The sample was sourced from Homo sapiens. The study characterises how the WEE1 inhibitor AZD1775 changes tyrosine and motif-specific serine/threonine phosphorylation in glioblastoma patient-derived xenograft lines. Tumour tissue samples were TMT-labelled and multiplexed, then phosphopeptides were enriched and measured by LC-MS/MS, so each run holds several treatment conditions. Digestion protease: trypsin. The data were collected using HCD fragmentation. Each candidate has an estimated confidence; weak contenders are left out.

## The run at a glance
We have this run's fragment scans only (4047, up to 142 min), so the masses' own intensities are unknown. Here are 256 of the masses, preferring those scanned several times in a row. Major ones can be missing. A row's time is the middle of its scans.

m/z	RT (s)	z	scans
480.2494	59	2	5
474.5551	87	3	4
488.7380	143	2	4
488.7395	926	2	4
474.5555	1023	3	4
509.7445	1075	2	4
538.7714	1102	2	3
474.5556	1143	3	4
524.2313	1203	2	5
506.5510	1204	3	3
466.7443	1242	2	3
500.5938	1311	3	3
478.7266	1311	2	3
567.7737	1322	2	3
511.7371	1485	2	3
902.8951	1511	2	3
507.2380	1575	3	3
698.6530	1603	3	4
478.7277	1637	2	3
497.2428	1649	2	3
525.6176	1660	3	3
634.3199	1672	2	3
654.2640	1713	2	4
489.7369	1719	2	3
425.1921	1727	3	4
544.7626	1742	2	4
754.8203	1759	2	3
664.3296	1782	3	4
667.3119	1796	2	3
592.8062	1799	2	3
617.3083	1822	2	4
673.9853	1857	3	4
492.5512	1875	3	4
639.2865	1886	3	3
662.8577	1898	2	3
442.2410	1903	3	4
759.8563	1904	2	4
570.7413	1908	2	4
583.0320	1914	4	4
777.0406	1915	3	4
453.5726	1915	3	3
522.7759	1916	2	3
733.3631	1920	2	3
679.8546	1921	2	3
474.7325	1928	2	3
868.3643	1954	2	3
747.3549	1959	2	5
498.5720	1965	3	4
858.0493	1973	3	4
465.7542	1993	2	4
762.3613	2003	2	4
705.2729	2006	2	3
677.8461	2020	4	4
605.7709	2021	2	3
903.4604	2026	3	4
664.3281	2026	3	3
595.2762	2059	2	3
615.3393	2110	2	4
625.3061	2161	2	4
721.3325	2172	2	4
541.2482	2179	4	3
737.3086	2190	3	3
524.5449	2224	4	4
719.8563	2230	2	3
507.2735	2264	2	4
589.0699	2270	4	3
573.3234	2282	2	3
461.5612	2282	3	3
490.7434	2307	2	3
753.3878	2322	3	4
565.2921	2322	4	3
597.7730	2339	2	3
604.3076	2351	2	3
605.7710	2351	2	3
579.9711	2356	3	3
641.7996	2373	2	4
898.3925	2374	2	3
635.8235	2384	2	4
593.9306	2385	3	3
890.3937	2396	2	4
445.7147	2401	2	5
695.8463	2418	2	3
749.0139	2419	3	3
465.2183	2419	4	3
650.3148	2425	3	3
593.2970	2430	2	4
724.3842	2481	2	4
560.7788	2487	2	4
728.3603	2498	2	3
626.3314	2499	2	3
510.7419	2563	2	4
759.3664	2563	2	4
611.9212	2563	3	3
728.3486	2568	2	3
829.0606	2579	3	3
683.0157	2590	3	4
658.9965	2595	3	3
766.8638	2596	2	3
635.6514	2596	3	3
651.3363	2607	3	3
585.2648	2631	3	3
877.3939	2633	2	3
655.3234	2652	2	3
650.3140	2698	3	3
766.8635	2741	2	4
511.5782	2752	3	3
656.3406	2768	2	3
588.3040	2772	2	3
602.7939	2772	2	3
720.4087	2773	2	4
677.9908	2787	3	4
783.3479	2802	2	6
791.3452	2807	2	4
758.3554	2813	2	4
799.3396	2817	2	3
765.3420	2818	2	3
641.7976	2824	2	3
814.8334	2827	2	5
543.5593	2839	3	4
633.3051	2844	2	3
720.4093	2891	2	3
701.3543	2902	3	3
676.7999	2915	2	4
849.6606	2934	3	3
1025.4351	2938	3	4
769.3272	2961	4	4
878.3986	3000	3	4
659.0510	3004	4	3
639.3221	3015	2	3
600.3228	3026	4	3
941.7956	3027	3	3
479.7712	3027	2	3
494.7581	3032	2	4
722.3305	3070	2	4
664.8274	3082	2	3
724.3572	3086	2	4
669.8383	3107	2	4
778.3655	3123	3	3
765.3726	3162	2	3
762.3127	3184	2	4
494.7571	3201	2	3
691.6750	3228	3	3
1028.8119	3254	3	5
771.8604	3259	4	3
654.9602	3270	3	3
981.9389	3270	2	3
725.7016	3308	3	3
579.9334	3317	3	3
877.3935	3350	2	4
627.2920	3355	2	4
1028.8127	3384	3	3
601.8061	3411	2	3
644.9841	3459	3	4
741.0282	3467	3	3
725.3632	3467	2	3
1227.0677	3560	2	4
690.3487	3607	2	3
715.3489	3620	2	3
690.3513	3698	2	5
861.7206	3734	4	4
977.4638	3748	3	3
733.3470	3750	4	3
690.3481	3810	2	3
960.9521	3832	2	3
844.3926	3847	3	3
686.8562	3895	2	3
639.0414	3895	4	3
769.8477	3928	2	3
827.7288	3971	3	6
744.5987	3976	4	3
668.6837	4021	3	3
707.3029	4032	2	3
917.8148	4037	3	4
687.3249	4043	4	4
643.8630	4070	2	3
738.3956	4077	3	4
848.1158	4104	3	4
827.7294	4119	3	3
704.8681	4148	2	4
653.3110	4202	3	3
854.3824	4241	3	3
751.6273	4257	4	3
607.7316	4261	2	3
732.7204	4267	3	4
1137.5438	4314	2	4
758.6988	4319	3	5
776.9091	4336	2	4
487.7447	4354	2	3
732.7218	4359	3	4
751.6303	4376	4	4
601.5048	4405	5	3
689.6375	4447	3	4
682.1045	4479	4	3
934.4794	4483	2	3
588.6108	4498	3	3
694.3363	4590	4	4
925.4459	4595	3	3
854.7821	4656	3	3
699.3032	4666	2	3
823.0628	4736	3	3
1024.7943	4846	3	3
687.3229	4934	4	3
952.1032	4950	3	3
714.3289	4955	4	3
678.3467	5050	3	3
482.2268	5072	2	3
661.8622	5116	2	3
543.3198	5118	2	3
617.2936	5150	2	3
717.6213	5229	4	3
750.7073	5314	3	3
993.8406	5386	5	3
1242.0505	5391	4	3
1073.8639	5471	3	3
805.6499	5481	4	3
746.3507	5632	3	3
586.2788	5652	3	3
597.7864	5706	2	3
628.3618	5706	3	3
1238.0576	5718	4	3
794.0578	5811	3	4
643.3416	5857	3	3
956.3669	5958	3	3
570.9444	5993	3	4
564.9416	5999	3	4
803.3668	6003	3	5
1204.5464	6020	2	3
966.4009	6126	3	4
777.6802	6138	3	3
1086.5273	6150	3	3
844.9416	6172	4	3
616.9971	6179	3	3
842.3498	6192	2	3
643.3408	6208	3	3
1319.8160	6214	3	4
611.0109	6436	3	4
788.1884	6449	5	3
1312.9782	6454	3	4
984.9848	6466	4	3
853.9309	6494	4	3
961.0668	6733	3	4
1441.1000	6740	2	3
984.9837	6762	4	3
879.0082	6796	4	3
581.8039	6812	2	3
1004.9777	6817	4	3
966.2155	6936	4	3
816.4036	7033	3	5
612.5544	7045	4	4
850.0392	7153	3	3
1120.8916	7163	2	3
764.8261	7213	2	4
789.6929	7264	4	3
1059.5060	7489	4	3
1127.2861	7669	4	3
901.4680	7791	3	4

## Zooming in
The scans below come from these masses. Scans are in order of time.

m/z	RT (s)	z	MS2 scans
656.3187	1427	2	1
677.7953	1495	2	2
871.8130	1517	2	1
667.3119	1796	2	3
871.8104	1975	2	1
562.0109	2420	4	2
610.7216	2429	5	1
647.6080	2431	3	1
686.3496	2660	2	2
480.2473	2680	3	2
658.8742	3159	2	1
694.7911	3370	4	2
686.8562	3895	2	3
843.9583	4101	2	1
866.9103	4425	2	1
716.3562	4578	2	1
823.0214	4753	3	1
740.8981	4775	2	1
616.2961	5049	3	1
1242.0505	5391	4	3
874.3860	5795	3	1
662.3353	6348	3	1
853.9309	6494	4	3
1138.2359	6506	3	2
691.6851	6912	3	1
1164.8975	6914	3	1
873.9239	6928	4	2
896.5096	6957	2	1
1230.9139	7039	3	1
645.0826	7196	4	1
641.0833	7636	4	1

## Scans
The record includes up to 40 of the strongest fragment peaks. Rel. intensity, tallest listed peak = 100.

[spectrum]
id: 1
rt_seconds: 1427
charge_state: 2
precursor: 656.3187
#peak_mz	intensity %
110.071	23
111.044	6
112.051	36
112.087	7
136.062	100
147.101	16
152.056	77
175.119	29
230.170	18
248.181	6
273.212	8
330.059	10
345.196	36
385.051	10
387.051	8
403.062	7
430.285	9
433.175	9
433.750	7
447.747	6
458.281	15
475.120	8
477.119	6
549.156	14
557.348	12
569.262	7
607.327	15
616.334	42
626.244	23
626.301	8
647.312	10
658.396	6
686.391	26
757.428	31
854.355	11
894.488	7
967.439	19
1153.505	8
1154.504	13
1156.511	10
Ion assignments:
- 110.071: H immonium
- 112.087: R-17 immonium
- 175.119: y1
- 230.170: tag ion
- 345.196: b1
- 430.285: a2
- 447.747: b6^2+
- 458.281: b2
- 557.348: b3
- 569.262: b7^2+
- 607.327: precursor-98^2+
- 626.244: y4
- 647.312: precursor-18^2+
- 658.396: a4
- 686.391: b4
- 757.428: b5
- 854.355: y6
- 894.488: b6
- 967.439: y7
Best hit: (tmt)-DIVEAHY(ph)R
Assignment confidence: confident

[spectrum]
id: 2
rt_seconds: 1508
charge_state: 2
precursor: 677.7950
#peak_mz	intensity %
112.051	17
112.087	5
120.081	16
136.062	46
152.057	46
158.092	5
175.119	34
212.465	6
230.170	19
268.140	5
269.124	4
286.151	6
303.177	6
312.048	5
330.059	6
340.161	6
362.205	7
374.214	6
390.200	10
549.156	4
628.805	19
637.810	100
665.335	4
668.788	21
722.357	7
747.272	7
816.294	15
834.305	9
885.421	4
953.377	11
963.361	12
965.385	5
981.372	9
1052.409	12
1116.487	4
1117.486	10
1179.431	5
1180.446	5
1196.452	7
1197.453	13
Ion assignments:
- 112.087: R-17 immonium
- 120.081: F immonium
- 158.092: y1-17
- 175.119: y1
- 230.170: tag ion
- 286.151: y2-17
- 303.177: y2
- 362.205: a1
- 374.214: y3
- 390.200: b1
- 628.805: precursor-98^2+
- 665.335: y6
- 668.788: precursor-18^2+
- 722.357: y7
- 747.272: b4
- 816.294: b5-18
- 834.305: b5
- 953.377: a6
- 963.361: b6-18
- 965.385: y8
- 981.372: b6
- 1052.409: b7
Best hit: (tmt)-C(cam)Y(ph)GGSFAQR
Assignment confidence: confident

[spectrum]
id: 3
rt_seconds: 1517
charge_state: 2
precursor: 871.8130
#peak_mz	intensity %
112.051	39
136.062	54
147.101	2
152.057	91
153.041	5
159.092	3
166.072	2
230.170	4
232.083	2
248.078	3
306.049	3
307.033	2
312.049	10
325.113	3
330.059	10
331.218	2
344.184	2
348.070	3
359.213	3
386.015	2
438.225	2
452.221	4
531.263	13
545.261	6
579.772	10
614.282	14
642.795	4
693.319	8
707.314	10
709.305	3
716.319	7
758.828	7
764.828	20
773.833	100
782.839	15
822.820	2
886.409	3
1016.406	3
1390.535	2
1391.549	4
Ion assignments:
- 159.092: W immonium
- 230.170: tag ion
- 331.218: a1
- 359.213: b1
- 452.221: b6^2+
- 531.263: b3
- 545.261: b7^2+
- 579.772: b8-98^2+
- 822.820: precursor-98^2+
- 886.409: b6-17
Best hit: (tmt)-EGDRESWS(ph)S(ph)GED
Assignment confidence: fairly confident

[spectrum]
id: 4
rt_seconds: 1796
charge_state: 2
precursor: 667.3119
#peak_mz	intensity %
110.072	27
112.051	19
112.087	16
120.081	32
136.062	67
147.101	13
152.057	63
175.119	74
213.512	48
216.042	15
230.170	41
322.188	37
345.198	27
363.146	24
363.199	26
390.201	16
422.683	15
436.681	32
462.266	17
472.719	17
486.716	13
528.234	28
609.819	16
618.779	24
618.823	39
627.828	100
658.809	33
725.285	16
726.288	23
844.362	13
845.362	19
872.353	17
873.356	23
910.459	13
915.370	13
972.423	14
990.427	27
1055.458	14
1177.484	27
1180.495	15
Ion assignments:
- 110.072: H immonium
- 112.087: R-17 immonium
- 120.081: F immonium
- 175.119: y1
- 216.042: Y(ph) immonium
- 230.170: tag ion
- 345.198: b1
- 363.199: y3
- 436.681: b4^2+
- 462.266: y4
- 725.285: b3
- 844.362: a4
- 872.353: b4
Best hit: (tmt)-DY(ph)HFVTSR
Assignment confidence: confident

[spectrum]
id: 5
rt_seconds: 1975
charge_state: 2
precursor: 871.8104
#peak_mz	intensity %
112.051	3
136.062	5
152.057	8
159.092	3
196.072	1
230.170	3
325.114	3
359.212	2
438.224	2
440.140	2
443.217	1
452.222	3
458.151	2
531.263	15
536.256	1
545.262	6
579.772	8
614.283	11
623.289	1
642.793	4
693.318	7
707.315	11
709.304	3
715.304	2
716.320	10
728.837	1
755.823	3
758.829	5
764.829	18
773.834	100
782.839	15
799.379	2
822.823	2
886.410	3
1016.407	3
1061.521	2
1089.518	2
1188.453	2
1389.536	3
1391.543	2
Same precursor as scan 3, but 8 min later. Shared peaks include that scan's b1, b3, b6^2+ and b7^2+.
Ion assignments:
- 159.092: W immonium
- 230.170: tag ion
- 359.212: b1
- 443.217: b6-18^2+
- 452.222: b6^2+
- 531.263: b3
- 536.256: b7-18^2+
- 545.262: b7^2+
- 579.772: b8-98^2+
- 799.379: b5-17
- 822.823: precursor-98^2+
- 886.410: b6-17
- 1061.521: a7
- 1089.518: b7
Best hit: (tmt)-EGDRESWS(ph)S(ph)GED
Assignment confidence: fairly confident

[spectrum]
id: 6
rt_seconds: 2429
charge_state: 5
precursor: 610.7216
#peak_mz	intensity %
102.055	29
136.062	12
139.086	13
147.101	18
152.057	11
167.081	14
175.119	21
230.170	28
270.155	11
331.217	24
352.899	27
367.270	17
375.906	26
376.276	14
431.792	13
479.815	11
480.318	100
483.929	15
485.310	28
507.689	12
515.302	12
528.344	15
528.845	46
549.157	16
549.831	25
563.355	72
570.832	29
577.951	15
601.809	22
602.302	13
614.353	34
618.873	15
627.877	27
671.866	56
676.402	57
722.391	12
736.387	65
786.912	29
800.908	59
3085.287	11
Ion assignments:
- 102.055: E immonium
- 230.170: tag ion
- 331.217: b1
- 352.899: y5^3+
- 367.270: y2^2+
- 376.276: y1
- 431.792: y3^2+
- 480.318: y4^2+
- 483.929: y8^3+
- 485.310: b5^2+
- 515.302: b3
- 528.845: y5^2+
- 549.831: b6^2+
- 563.355: y6-98^2+
- 614.353: b7^2+
- 627.877: y7-98^2+
- 671.866: b8^2+
- 676.402: y8-98^2+
- 736.387: b9^2+
- 800.908: b10^2+
Best hit: (tmt)-TPSPK(tmt)EEDEEPES(ph)PPEK(tmt)K(tmt)
Assignment confidence: confident

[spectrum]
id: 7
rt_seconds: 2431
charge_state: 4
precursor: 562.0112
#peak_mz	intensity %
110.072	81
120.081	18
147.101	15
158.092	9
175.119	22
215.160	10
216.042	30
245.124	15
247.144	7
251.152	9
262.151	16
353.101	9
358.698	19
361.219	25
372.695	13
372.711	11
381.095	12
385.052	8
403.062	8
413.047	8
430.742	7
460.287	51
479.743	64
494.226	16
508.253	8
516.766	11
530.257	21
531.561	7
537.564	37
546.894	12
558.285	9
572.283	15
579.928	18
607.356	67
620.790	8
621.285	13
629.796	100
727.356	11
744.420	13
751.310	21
Ion assignments:
- 110.072: H immonium
- 120.081: F immonium
- 158.092: y1-17
- 175.119: y1
- 216.042: Y(ph) immonium
- 245.124: y2-17
- 247.144: internal-FV
- 251.152: b2^2+
- 262.151: y2
- 353.101: internal-Y(ph)H-28
- 361.219: y3
- 372.695: b4^2+
- 372.711: y6^2+
- 381.095: internal-Y(ph)H
- 460.287: y4
- 479.743: b6^2+
- 494.226: y7^2+
- 508.253: b7^2+
- 546.894: b11^3+
- 572.283: b8^2+
- 607.356: y5
- 620.790: b9-18^2+
- 621.285: b9-17^2+
- 629.796: b9^2+
- 727.356: b4-17
- 744.420: y6
- 751.310: b10^2+
Best hit: (tmt)-RDNEVDGQDY(ph)HFVVSR
Assignment confidence: confident

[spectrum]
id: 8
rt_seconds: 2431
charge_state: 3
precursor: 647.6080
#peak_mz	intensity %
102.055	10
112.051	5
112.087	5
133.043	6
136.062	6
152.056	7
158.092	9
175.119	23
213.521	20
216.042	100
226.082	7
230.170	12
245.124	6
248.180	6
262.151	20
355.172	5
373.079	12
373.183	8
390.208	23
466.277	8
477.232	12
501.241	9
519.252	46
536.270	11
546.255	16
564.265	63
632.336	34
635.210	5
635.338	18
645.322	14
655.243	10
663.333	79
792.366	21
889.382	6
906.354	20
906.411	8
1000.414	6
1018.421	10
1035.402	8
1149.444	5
Ion assignments:
- 102.055: E immonium
- 112.087: R-17 immonium
- 133.043: C(cam) immonium
- 158.092: y1-17
- 175.119: y1
- 216.042: Y(ph) immonium
- 230.170: tag ion
- 245.124: y2-17
- 262.151: y2
- 373.079: internal-Y(ph)E
- 373.183: y3-17
- 477.232: b2
- 501.241: y4-18
- 519.252: y4
- 536.270: a3
- 546.255: b3-18
- 564.265: b3
- 632.336: y5
- 635.338: a4
- 645.322: b4-18
- 663.333: b4
- 792.366: y6
- 889.382: y7-17
- 906.354: b5
- 906.411: y7
- 1018.421: y8-17
- 1035.402: b6
- 1149.444: b7
Best hit: (tmt)-C(cam)SSVY(ph)ENC(cam)LEQSR
Assignment confidence: confident

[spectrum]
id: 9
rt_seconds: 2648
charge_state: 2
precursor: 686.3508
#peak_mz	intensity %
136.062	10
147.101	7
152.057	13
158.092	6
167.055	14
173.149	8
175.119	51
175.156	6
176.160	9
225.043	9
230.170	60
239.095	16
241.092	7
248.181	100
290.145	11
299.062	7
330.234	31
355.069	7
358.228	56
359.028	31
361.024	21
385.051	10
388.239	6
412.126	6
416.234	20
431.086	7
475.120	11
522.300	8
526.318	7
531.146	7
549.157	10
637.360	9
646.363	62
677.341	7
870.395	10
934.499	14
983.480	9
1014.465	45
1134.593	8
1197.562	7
Ion assignments:
- 158.092: y1-17
- 175.119: y1
- 230.170: tag ion
- 290.145: y2
- 330.234: a1
- 358.228: b1
- 412.126: internal-PAY(ph)
- 526.318: b3
- 637.360: precursor-98^2+
- 677.341: precursor-18^2+
- 870.395: b5
- 983.480: b6
- 1014.465: y8
Best hit: (tmt)-QPAY(ph)TLVDR
Assignment confidence: confident

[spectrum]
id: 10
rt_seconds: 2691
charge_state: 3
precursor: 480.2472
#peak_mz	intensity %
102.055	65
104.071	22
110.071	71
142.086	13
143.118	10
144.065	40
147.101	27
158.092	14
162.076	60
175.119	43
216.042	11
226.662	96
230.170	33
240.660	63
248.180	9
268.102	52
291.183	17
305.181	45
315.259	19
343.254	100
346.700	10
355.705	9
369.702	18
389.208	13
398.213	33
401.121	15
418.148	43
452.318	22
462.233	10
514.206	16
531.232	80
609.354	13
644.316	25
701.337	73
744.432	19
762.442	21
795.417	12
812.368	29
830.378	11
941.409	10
Ion assignments:
- 102.055: E immonium
- 110.071: H immonium
- 158.092: y1-17
- 175.119: y1
- 216.042: Y(ph) immonium
- 230.170: tag ion
- 240.660: b2^2+
- 305.181: b3^2+
- 315.259: a1
- 343.254: b1
- 369.702: b4^2+
- 389.208: b5-18^2+
- 398.213: b5^2+
- 401.121: y2-17
- 418.148: y2
- 452.318: a2
- 514.206: y3-17
- 531.232: y3
- 609.354: b3
- 644.316: y4
- 701.337: y5
- 795.417: b5
- 812.368: y6-18
- 830.378: y6
- 941.409: y7-18
Best hit: (tmt)-LHEEGIIY(ph)R
Assignment confidence: confident

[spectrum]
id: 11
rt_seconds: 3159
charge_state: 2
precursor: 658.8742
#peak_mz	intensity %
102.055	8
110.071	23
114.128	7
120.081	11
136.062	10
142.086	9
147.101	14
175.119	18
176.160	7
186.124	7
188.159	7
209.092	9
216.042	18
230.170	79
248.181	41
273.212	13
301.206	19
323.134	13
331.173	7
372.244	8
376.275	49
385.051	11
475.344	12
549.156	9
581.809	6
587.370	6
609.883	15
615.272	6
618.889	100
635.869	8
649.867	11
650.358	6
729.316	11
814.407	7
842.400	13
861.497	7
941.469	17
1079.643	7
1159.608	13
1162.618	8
Ion assignments:
- 216.042: Y(ph) immonium
- 230.170: tag ion
- 273.212: a1
- 301.206: b1
- 372.244: b2
- 376.275: y1
- 475.344: y2
- 609.883: precursor-98^2+
- 615.272: b3
- 649.867: precursor-18^2+
- 650.358: precursor-17^2+
- 729.316: b4
- 814.407: a5
- 842.400: b5
- 941.469: b6
Best hit: (tmt)-AAY(ph)NLVK(tmt)
Assignment confidence: confident

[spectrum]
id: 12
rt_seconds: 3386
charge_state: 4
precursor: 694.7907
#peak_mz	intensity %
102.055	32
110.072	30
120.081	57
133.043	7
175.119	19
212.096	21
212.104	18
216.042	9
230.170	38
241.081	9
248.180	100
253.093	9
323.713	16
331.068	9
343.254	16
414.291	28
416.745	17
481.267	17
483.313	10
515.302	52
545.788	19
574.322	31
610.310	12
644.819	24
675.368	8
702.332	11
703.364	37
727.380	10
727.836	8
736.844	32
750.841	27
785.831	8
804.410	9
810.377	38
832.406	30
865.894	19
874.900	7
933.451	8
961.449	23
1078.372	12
Ion assignments:
- 102.055: E immonium
- 120.081: F immonium
- 133.043: C(cam) immonium
- 230.170: tag ion
- 323.713: y4^2+
- 343.254: b1
- 414.291: b2
- 416.745: y6^2+
- 481.267: y7^2+
- 545.788: y8^2+
- 574.322: b3
- 610.310: y9^2+
- 644.819: y10-98^2+
- 675.368: a4
- 702.332: y11-98^2+
- 703.364: b4
- 785.831: y12-98^2+
- 804.410: a5
- 832.406: b5
- 933.451: a6
- 961.449: b6
Best hit: (tmt)-IAC(cam)EEEFS(ph)DS(ph)EEEGEGGRK(tmt)
Assignment confidence: confident

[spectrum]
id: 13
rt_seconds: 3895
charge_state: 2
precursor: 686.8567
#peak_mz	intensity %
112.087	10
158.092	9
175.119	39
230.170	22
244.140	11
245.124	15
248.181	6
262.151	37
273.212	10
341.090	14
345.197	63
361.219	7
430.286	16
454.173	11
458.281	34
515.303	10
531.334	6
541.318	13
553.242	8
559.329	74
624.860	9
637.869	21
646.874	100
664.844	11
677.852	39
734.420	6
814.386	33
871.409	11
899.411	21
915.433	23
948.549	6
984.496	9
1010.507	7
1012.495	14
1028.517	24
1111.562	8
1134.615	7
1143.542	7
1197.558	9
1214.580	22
Ion assignments:
- 112.087: R-17 immonium
- 158.092: y1-17
- 175.119: y1
- 230.170: tag ion
- 244.140: y2-18
- 245.124: y2-17
- 262.151: y2
- 341.090: internal-PY(ph)
- 345.197: b1
- 361.219: y3
- 430.286: a2
- 454.173: internal-PY(ph)L
- 458.281: b2
- 531.334: a3
- 541.318: b3-18
- 553.242: internal-PY(ph)LV
- 559.329: b3
- 637.869: precursor-98^2+
- 677.852: precursor-18^2+
- 814.386: y6
- 899.411: b5
- 915.433: y7
- 984.496: a6
- 1010.507: y8-18
- 1012.495: b6
- 1028.517: y8
- 1111.562: b7
Best hit: (tmt)-DITPY(ph)LVSR
Assignment confidence: confident

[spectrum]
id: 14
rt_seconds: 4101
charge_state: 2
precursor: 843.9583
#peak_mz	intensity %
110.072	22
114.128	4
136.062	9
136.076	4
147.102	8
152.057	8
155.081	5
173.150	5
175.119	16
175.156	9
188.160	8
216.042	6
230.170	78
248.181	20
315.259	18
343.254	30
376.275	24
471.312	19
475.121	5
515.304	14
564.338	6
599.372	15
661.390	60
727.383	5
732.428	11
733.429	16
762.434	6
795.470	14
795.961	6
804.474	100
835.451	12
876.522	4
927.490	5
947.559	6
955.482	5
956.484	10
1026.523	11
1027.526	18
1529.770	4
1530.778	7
Ion assignments:
- 136.076: Y immonium
- 216.042: Y(ph) immonium
- 230.170: tag ion
- 315.259: a1
- 343.254: b1
- 376.275: y1
- 471.312: b2
- 564.338: y3
- 599.372: b3
- 661.390: y4
- 732.428: y5
- 835.451: precursor-17^2+
- 927.490: a5
- 955.482: b5
- 1026.523: b6
Best hit: (tmt)-LQQY(ph)IAPGMK(tmt)
Assignment confidence: confident

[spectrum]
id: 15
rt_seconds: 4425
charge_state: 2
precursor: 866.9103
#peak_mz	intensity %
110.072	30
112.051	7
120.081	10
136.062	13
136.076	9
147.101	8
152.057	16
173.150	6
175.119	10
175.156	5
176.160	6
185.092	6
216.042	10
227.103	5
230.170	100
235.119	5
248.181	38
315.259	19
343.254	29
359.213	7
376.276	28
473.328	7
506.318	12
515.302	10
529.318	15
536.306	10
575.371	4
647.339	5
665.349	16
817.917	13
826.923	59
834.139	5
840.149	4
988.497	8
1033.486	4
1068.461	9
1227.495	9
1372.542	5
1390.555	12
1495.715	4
Ion assignments:
- 120.081: F immonium
- 136.076: Y immonium
- 216.042: Y(ph) immonium
- 230.170: tag ion
- 315.259: a1
- 343.254: b1
- 376.276: y1
- 506.318: b2
- 536.306: y2
- 647.339: y3-18
- 665.349: y3
- 817.917: precursor-98^2+
- 1068.461: b6
- 1227.495: y7
- 1372.542: y8-18
- 1390.555: y8
Best hit: (tmt)-IYGFY(ph)DEC(cam)K(tmt)
Assignment confidence: confident

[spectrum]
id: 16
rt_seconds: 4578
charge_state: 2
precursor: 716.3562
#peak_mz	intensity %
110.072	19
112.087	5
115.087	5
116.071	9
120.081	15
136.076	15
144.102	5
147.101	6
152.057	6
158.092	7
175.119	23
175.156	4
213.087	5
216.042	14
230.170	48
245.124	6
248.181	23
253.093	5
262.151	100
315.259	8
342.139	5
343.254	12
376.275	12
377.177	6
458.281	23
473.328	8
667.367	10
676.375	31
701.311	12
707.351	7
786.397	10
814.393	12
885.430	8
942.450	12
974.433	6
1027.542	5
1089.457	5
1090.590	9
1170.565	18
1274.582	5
Ion assignments:
- 112.087: R-17 immonium
- 136.076: Y immonium
- 158.092: y1-17
- 175.119: y1
- 216.042: Y(ph) immonium
- 230.170: tag ion
- 245.124: y2-17
- 262.151: y2
- 315.259: a1
- 343.254: b1
- 377.177: y3
- 458.281: b2
- 667.367: precursor-98^2+
- 701.311: b3
- 707.351: precursor-18^2+
- 786.397: a4
- 814.393: b4
- 885.430: b5
- 942.450: b6
- 974.433: y8
- 1089.457: y9
- 1170.565: b8
Best hit: (tmt)-IDY(ph)IAGLDSR
Assignment confidence: confident

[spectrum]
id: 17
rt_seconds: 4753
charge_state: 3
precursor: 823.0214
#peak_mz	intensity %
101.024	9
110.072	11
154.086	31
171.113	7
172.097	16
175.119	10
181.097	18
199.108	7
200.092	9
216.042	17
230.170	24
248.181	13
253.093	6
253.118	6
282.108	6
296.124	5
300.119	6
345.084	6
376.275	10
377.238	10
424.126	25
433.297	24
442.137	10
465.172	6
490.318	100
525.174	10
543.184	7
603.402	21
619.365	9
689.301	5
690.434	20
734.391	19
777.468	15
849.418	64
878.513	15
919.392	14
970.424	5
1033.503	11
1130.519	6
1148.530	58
Ion assignments: no assignments
Best hit: no reliable match

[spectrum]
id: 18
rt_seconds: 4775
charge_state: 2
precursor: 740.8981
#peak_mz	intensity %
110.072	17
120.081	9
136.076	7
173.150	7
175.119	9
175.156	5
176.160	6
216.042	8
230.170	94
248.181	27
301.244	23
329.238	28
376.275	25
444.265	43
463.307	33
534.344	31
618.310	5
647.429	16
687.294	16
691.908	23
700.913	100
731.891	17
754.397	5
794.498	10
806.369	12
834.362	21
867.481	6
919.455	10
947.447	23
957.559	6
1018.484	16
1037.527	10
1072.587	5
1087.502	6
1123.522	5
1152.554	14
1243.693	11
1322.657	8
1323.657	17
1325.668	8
Ion assignments:
- 120.081: F immonium
- 136.076: Y immonium
- 216.042: Y(ph) immonium
- 230.170: tag ion
- 301.244: a1
- 329.238: b1
- 376.275: y1
- 444.265: b2
- 463.307: y2
- 534.344: y3
- 647.429: y4
- 687.294: b3
- 691.908: precursor-98^2+
- 731.891: precursor-18^2+
- 794.498: y5
- 806.369: a4
- 834.362: b4
- 919.455: a5
- 947.447: b5
- 1018.484: b6
- 1037.527: y6
- 1087.502: b7-18
- 1152.554: y7
Best hit: (tmt)-VDY(ph)FIASK(tmt)
Assignment confidence: confident

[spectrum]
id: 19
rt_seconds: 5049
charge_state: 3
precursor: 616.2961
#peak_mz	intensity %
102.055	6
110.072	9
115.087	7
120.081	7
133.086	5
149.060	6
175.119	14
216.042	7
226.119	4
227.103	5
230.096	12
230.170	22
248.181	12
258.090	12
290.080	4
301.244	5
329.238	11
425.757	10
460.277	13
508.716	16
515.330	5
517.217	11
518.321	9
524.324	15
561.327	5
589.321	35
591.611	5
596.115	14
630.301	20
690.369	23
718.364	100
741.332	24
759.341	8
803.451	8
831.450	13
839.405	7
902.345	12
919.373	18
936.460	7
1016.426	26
Ion assignments:
- 102.055: E immonium
- 175.119: y1
- 216.042: Y(ph) immonium
- 230.096: internal-PC(cam)-28
- 230.170: tag ion
- 258.090: internal-PC(cam)
- 290.080: internal-C(cam)E
- 301.244: a1
- 329.238: b1
- 460.277: b2
- 508.716: y7^2+
- 517.217: y3
- 561.327: a3
- 589.321: b3
- 630.301: y4
- 690.369: a4
- 718.364: b4
- 741.332: y5-18
- 759.341: y5
- 803.451: a5
- 831.450: b5
- 902.345: y6-17
- 919.373: y6
- 1016.426: y7
Best hit: (tmt)-VMEEIPC(cam)EIY(ph)VR
Assignment confidence: confident

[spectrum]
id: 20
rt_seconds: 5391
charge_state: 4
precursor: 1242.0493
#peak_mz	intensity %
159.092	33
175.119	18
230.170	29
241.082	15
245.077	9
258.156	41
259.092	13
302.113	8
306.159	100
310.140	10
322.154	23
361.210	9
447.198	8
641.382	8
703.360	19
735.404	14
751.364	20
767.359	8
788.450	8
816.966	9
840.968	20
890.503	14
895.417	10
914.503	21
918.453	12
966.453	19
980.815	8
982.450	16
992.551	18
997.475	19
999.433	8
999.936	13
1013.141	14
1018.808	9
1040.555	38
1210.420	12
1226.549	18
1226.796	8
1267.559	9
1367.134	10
Ion assignments:
- 159.092: W immonium
- 175.119: y1
- 230.170: tag ion
- 241.082: internal-EE-18
- 245.077: internal-DE
- 259.092: internal-EE
- 302.113: internal-WD
- 306.159: y2
- 310.140: internal-PPD
- 361.210: b1
- 641.382: internal-PGK(tmt)E
- 751.364: b5
- 840.968: y14^2+
- 895.417: b7
- 914.503: y15^2+
- 966.453: b8
- 1040.555: y10
- 1267.559: b10
Best hit: (tmt)-MAGFDGSAWDEEEEEPPDH(ox)QY(ph)YNDFPGK(tmt)EPPLGGVVDMR
Assignment confidence: doubtful
Alternative assignments: (tmt)-M(ox)AGFDGSAWDEEEEEPPDHQYY(ph)NDFPGK(tmt)EPPLGGVVDMR (doubtful); (tmt)-M(ox)AGFDGSAWDEEEEEPPDHQY(ph)YNDFPGK(tmt)EPPLGGVVDMR (doubtful); (tmt)-MAGFDGSAWDEEEEEP(ox)PDHQY(ph)YNDFPGK(tmt)EPPLGGVVDMR (doubtful)

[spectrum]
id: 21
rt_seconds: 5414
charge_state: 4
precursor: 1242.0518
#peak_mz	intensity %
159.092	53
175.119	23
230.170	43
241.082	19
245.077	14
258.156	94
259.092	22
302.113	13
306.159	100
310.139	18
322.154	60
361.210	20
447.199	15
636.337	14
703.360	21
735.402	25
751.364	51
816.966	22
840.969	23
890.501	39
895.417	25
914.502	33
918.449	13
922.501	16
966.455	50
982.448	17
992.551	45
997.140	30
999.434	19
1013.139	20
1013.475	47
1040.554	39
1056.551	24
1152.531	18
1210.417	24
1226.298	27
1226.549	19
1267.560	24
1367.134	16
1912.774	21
Ion assignments:
- 159.092: W immonium
- 175.119: y1
- 230.170: tag ion
- 258.156: y2-64
- 310.139: internal-PPD
- 322.154: y2
- 361.210: b1
- 447.199: internal-PPDH
- 636.337: b4
- 751.364: b5
- 890.501: y15-64^2+
- 895.417: b7
- 922.501: y15^2+
- 966.455: b8
- 992.551: y10-64
- 1056.551: y10
- 1152.531: b9
- 1267.560: b10
- 1912.774: b15
Best hit: (tmt)-MAGFDGSAWDEEEEEPPDHQY(ph)YNDFPGK(tmt)EPPLGGVVDM(ox)R
Assignment confidence: doubtful
Alternative assignments: (tmt)-MAGFDGSAWDEEEEEPPDHQYY(ph)NDFPGK(tmt)EPPLGGVVDM(ox)R (doubtful); (tmt)-MAGFDGSAWDEEEEEPPDH(ox)QY(ph)YNDFPGK(tmt)EPPLGGVVDMR (doubtful)

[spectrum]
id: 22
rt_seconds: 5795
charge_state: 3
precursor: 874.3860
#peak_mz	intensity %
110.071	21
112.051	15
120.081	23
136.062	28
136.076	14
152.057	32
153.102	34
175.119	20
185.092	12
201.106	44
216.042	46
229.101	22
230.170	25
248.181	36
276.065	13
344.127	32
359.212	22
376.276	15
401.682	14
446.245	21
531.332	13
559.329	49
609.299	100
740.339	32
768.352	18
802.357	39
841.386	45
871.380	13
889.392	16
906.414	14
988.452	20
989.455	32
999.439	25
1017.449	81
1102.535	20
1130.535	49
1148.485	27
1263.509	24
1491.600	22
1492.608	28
Ion assignments:
- 120.081: F immonium
- 136.076: Y immonium
- 175.119: y1
- 185.092: internal-PS
- 201.106: internal-PM-28
- 216.042: Y(ph) immonium
- 229.101: internal-PM
- 230.170: tag ion
- 276.065: internal-DC(cam)
- 344.127: internal-PMD
- 359.212: b1
- 446.245: b2
- 531.332: a3
- 559.329: b3
- 609.299: y5
- 740.339: y6
- 802.357: b4
- 841.386: y7
- 871.380: b5-18
- 889.392: b5
- 988.452: y8
- 989.455: a6
- 999.439: b6-18
- 1017.449: b6
- 1102.535: a7
- 1130.535: b7
- 1148.485: y9
- 1263.509: y10
- 1491.600: y12
- 1492.608: y12 M+1
Best hit: (tmt)-ESLY(ph)SQLPMDC(cam)FTMPSYSR
Assignment confidence: confident

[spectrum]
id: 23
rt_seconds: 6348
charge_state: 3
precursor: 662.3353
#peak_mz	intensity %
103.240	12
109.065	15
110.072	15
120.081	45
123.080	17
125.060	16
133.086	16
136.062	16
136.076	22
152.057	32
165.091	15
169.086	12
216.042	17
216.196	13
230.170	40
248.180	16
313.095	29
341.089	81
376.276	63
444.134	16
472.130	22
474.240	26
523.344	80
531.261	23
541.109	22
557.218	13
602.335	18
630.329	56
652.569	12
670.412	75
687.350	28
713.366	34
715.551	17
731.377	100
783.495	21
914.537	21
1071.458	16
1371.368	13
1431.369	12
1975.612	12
Ion assignments:
- 120.081: F immonium
- 136.076: Y immonium
- 216.042: Y(ph) immonium
- 230.170: tag ion
- 313.095: internal-PY(ph)-28
- 341.089: internal-PY(ph)
- 376.276: y1
- 472.130: internal-PY(ph)M
- 474.240: b2
- 523.344: y2
- 531.261: b3
- 602.335: a4
- 630.329: b4
- 670.412: y3
- 713.366: b5-18
- 731.377: b5
- 783.495: y4
- 914.537: y5
- 1071.458: b7
Best hit: (tmt)-EDGVTPY(ph)MIFFK(tmt)
Assignment confidence: confident

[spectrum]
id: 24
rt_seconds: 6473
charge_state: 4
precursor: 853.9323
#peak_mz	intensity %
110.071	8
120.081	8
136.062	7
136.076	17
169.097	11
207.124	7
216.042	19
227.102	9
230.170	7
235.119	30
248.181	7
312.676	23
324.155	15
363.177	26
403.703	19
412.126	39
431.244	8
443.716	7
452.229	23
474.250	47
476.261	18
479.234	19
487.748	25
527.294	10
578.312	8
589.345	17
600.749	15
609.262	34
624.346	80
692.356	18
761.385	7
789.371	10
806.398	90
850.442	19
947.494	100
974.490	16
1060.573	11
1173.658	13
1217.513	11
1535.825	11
Ion assignments:
- 110.071: H immonium
- 120.081: F immonium
- 136.076: Y immonium
- 169.097: internal-PA
- 207.124: internal-PH-28
- 216.042: Y(ph) immonium
- 227.102: internal-PE
- 230.170: tag ion
- 235.119: internal-PH
- 312.676: y6^2+
- 324.155: internal-PPE
- 363.177: internal-PHQ
- 412.126: internal-PAY(ph)
- 431.244: b2
- 474.250: y9^2+
- 476.261: internal-PHQL
- 527.294: y5
- 578.312: b3
- 589.345: internal-PHQLL
- 624.346: y6
- 692.356: b4
- 789.371: b5-17
- 806.398: b5
- 850.442: y8
- 947.494: y9
- 974.490: b7
- 1060.573: y10
- 1173.658: y11
- 1217.513: b8
- 1535.825: y14
Best hit: (tmt)-NSFNNPAY(ph)YVLEGVPHQLLPPEPPSPAR
Assignment confidence: fairly confident

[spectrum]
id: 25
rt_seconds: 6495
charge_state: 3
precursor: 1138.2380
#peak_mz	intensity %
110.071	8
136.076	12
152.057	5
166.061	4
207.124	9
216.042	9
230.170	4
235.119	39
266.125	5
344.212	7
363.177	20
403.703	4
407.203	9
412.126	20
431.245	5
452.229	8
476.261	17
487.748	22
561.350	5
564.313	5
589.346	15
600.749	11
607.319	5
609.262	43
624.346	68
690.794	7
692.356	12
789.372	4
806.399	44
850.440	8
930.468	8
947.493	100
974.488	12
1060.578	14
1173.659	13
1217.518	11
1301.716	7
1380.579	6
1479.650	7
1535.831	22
The same neutral mass as scan 24, at another charge and at about the same time. The peaks in common include that scan's b7, b8, y6, y8, y9, y10, y11 and y14.
Ion assignments:
- 110.071: H immonium
- 136.076: Y immonium
- 207.124: internal-PH-28
- 216.042: Y(ph) immonium
- 230.170: tag ion
- 235.119: internal-PH
- 266.125: internal-HQ
- 344.212: b1
- 363.177: internal-PHQ
- 412.126: internal-PAY(ph)
- 431.245: b2
- 476.261: internal-PHQL
- 589.346: internal-PHQLL
- 607.319: y6-17
- 624.346: y6
- 692.356: b4
- 789.372: b5-17
- 806.399: b5
- 850.440: y8
- 930.468: y9-17
- 947.493: y9
- 974.488: b7
- 1060.578: y10
- 1173.659: y11
- 1217.518: b8
- 1301.716: y12
- 1380.579: b9
- 1479.650: b10
- 1535.831: y14
Best hit: (tmt)-NSFNNPAY(ph)YVLEGVPHQLLPPEPPSPAR
Assignment confidence: confident

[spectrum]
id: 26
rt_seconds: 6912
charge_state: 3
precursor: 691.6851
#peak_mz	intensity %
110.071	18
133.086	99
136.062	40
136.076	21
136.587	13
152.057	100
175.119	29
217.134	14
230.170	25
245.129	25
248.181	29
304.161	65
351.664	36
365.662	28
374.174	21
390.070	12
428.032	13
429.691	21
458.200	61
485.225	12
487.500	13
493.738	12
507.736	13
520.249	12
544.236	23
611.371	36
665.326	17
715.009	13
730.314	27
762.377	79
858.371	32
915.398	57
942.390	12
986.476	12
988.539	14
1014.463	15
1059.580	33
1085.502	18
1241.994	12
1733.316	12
Ion assignments:
- 136.076: Y immonium
- 175.119: y1
- 230.170: tag ion
- 304.161: y2
- 544.236: b2
- 665.326: y5
- 730.314: b3
- 762.377: y6
- 858.371: b4
- 915.398: b5
- 988.539: y8
- 1014.463: b6
- 1059.580: y9
- 1085.502: b7
Best hit: (tmt)-Y(ph)AWQGVALLPFVDER
Assignment confidence: confident

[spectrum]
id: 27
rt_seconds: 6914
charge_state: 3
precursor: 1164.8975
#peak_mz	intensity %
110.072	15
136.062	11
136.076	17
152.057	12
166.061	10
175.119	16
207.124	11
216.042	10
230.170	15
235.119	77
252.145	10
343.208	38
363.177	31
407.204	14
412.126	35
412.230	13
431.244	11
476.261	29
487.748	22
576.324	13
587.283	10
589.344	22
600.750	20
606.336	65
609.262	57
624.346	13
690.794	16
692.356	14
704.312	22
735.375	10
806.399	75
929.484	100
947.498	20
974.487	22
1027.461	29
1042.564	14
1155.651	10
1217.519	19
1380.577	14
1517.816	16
Relative to scan 24, this peptide measures about 79.97 Da heavier. The peaks in common include scan 24's b2, b4, b5, b7 and b8. Moved by the same mass: that scan's y6 to 704.312, y9 to 1027.461.
Ion assignments:
- 110.072: H immonium
- 136.076: Y immonium
- 175.119: y1
- 207.124: internal-PH-28
- 216.042: Y(ph) immonium
- 230.170: tag ion
- 235.119: internal-PH
- 343.208: y3
- 363.177: internal-PHQ
- 412.126: internal-PAY(ph)
- 412.230: y4-98
- 431.244: b2
- 476.261: internal-PHQL
- 589.344: internal-PHQLL
- 606.336: y6-98
- 692.356: b4
- 704.312: y6
- 735.375: y7-98
- 806.399: b5
- 929.484: y9-98
- 974.487: b7
- 1027.461: y9
- 1042.564: y10-98
- 1155.651: y11-98
- 1217.519: b8
- 1380.577: b9
- 1517.816: y14-98
Best hit: (tmt)-NSFNNPAY(ph)YVLEGVPHQLLPPEPPS(ph)PAR
Assignment confidence: confident

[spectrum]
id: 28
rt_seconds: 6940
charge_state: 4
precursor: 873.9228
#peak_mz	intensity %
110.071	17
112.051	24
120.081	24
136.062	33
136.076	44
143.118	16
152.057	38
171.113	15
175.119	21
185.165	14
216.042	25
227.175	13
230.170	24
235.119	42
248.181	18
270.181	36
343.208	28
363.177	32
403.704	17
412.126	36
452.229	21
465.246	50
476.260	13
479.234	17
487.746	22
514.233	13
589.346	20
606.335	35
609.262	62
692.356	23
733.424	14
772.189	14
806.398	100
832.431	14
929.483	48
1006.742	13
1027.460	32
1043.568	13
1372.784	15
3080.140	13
The same neutral mass as scan 27, in a different charge state and at about the same time. Shared peaks include that scan's b4, b5, y1, y3 and y9.
Ion assignments:
- 110.071: H immonium
- 120.081: F immonium
- 136.076: Y immonium
- 175.119: y1
- 216.042: Y(ph) immonium
- 227.175: internal-LL
- 230.170: tag ion
- 235.119: internal-PH
- 343.208: y3
- 363.177: internal-PHQ
- 412.126: internal-PAY(ph)
- 465.246: y9-98^2+
- 476.260: internal-PHQL
- 514.233: y9^2+
- 589.346: internal-PHQLL
- 606.335: y6-98
- 692.356: b4
- 806.398: b5
- 832.431: y8-98
- 929.483: y9-98
- 1027.460: y9
Best hit: (tmt)-NSFNNPAY(ph)YVLEGVPHQLLPPEPPS(ph)PAR
Assignment confidence: fairly confident

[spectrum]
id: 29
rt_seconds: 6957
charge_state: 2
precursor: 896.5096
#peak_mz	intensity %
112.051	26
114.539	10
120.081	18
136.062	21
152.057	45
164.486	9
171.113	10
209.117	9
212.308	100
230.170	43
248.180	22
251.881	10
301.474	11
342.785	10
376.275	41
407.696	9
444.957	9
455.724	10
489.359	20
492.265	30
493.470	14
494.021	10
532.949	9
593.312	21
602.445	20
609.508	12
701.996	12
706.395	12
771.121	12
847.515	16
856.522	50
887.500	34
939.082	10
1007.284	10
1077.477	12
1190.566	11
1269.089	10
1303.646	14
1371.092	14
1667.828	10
Ion assignments:
- 120.081: F immonium
- 230.170: tag ion
- 376.275: y1
- 489.359: y2
- 492.265: b2
- 593.312: b3
- 602.445: y3
- 706.395: b4
- 847.515: precursor-98^2+
- 887.500: precursor-18^2+
- 1077.477: b6
- 1190.566: b7
- 1303.646: b8
Best hit: (tmt)-FDTIY(ph)QILLK(tmt)
Assignment confidence: confident

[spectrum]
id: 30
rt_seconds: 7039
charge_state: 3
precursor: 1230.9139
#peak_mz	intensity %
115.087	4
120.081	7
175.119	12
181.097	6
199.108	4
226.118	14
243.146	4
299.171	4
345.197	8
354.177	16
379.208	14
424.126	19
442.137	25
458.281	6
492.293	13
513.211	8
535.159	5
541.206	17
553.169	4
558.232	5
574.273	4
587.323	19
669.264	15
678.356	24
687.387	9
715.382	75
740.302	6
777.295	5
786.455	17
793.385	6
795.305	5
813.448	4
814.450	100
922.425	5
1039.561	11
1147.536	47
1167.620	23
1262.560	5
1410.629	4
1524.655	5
Ion assignments:
- 120.081: F immonium
- 175.119: y1
- 181.097: internal-PT-18
- 199.108: internal-PT
- 226.118: internal-PQ
- 299.171: internal-VQA
- 345.197: b1
- 354.177: internal-PQQ
- 379.208: y3
- 424.126: internal-PTY(ph)-18
- 442.137: internal-PTY(ph)
- 458.281: b2
- 492.293: y4
- 541.206: internal-PTY(ph)V
- 574.273: y10^2+
- 587.323: b3
- 669.264: internal-PTY(ph)VQ
- 678.356: y6
- 687.387: a4
- 715.382: b4
- 740.302: internal-PTY(ph)VQA
- 786.455: a5
- 793.385: y7
- 795.305: internal-PQQPTY(ph)
- 814.450: b5
- 922.425: y8
- 1039.561: b7
- 1147.536: y10
- 1167.620: b8
- 1262.560: y11
- 1524.655: y13
Best hit: (tmt)-DIEQVPQQPTY(ph)VQALFDFDPQEDGELGFR
Assignment confidence: fairly confident
Alternative assignments: (tmt)-DIEQVPQQPT(ph)YVQALFDFDPQEDGELGFR (doubtful)

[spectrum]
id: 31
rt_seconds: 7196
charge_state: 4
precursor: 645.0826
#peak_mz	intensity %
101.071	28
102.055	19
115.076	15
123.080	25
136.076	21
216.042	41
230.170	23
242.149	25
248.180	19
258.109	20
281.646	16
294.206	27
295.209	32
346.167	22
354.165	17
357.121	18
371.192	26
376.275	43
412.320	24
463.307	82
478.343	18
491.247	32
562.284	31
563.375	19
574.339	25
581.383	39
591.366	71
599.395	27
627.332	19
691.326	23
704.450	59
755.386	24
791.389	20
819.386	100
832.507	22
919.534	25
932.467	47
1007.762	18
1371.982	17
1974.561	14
Ion assignments:
- 101.071: Q immonium
- 102.055: E immonium
- 136.076: Y immonium
- 216.042: Y(ph) immonium
- 230.170: tag ion
- 242.149: internal-QI
- 258.109: internal-EQ
- 357.121: internal-IY(ph)
- 371.192: internal-EQI
- 376.275: y1
- 463.307: y2
- 491.247: b2
- 562.284: b3
- 574.339: y3-17
- 591.366: y3
- 627.332: b4-64
- 691.326: b4
- 704.450: y4
- 755.386: b5-64
- 791.389: a5
- 819.386: b5
- 832.507: y5
- 919.534: y6
- 932.467: b6
Best hit: (tmt)-NM(ox)AEQIIQEIY(ph)SQIQSK(tmt)
Assignment confidence: fairly confident

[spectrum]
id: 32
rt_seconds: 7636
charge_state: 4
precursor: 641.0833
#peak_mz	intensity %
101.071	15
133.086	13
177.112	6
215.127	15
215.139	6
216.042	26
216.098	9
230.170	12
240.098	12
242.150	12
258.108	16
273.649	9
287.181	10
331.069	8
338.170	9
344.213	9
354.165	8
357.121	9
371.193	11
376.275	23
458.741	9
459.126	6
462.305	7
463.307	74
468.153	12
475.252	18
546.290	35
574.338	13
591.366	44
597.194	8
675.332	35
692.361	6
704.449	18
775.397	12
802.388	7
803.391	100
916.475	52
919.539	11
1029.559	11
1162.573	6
Relative to scan 31, the neutral mass is about 16.00 Da lighter. Recurring here: that scan's y1, y2, y3, y4 and y6. Shifted by that mass: scan 31's b2 to 475.252, b3 to 546.290, b4 to 675.332, b5 to 803.391, b6 to 916.475.
Ion assignments:
- 101.071: Q immonium
- 216.042: Y(ph) immonium
- 216.098: internal-SQ
- 230.170: tag ion
- 240.098: internal-EQ-18
- 242.150: internal-QI
- 258.108: internal-EQ
- 287.181: y3-18^2+
- 331.069: internal-Y(ph)S
- 344.213: b1
- 357.121: internal-IY(ph)
- 371.193: internal-EQI
- 376.275: y1
- 459.126: internal-Y(ph)SQ
- 463.307: y2
- 475.252: b2
- 546.290: b3
- 574.338: y3-17
- 591.366: y3
- 675.332: b4
- 704.449: y4
- 775.397: a5
- 803.391: b5
- 916.475: b6
- 919.539: y6
- 1029.559: b7
- 1162.573: y7
Best hit: (tmt)-NMAEQIIQEIY(ph)SQIQSK(tmt)
Assignment confidence: confident

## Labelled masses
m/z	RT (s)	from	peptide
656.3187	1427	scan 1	(tmt)-DIVEAHY(ph)R
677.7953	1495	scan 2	(tmt)-C(cam)Y(ph)GGSFAQR
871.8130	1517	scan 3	(tmt)-EGDRESWS(ph)S(ph)GED
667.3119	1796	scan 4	(tmt)-DY(ph)HFVTSR
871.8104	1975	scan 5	(tmt)-EGDRESWS(ph)S(ph)GED
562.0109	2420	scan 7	(tmt)-RDNEVDGQDY(ph)HFVVSR
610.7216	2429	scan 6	(tmt)-TPSPK(tmt)EEDEEPES(ph)PPEK(tmt)K(tmt)
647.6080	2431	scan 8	(tmt)-C(cam)SSVY(ph)ENC(cam)LEQSR
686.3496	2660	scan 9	(tmt)-QPAY(ph)TLVDR
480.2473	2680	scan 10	(tmt)-LHEEGIIY(ph)R
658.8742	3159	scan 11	(tmt)-AAY(ph)NLVK(tmt)
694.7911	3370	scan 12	(tmt)-IAC(cam)EEEFS(ph)DS(ph)EEEGEGGRK(tmt)
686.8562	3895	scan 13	(tmt)-DITPY(ph)LVSR
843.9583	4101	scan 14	(tmt)-LQQY(ph)IAPGMK(tmt)
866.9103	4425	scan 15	(tmt)-IYGFY(ph)DEC(cam)K(tmt)
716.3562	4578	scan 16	(tmt)-IDY(ph)IAGLDSR
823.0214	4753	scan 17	unassigned
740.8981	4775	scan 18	(tmt)-VDY(ph)FIASK(tmt)
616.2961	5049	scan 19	(tmt)-VMEEIPC(cam)EIY(ph)VR
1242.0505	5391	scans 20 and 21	(tmt)-MAGFDGSAWDEEEEEPPDH(ox)QY(ph)YNDFPGK(tmt)EPPLGGVVDMR (only a guess)
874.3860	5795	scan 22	(tmt)-ESLY(ph)SQLPMDC(cam)FTMPSYSR
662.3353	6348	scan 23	(tmt)-EDGVTPY(ph)MIFFK(tmt)
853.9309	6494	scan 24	(tmt)-NSFNNPAY(ph)YVLEGVPHQLLPPEPPSPAR
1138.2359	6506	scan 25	(tmt)-NSFNNPAY(ph)YVLEGVPHQLLPPEPPSPAR
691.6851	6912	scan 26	(tmt)-Y(ph)AWQGVALLPFVDER
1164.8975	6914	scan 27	(tmt)-NSFNNPAY(ph)YVLEGVPHQLLPPEPPS(ph)PAR
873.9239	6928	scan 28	(tmt)-NSFNNPAY(ph)YVLEGVPHQLLPPEPPS(ph)PAR
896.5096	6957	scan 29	(tmt)-FDTIY(ph)QILLK(tmt)
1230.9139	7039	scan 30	(tmt)-DIEQVPQQPTY(ph)VQALFDFDPQEDGELGFR (site uncertain)
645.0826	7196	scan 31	(tmt)-NM(ox)AEQIIQEIY(ph)SQIQSK(tmt)
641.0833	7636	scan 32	(tmt)-NMAEQIIQEIY(ph)SQIQSK(tmt)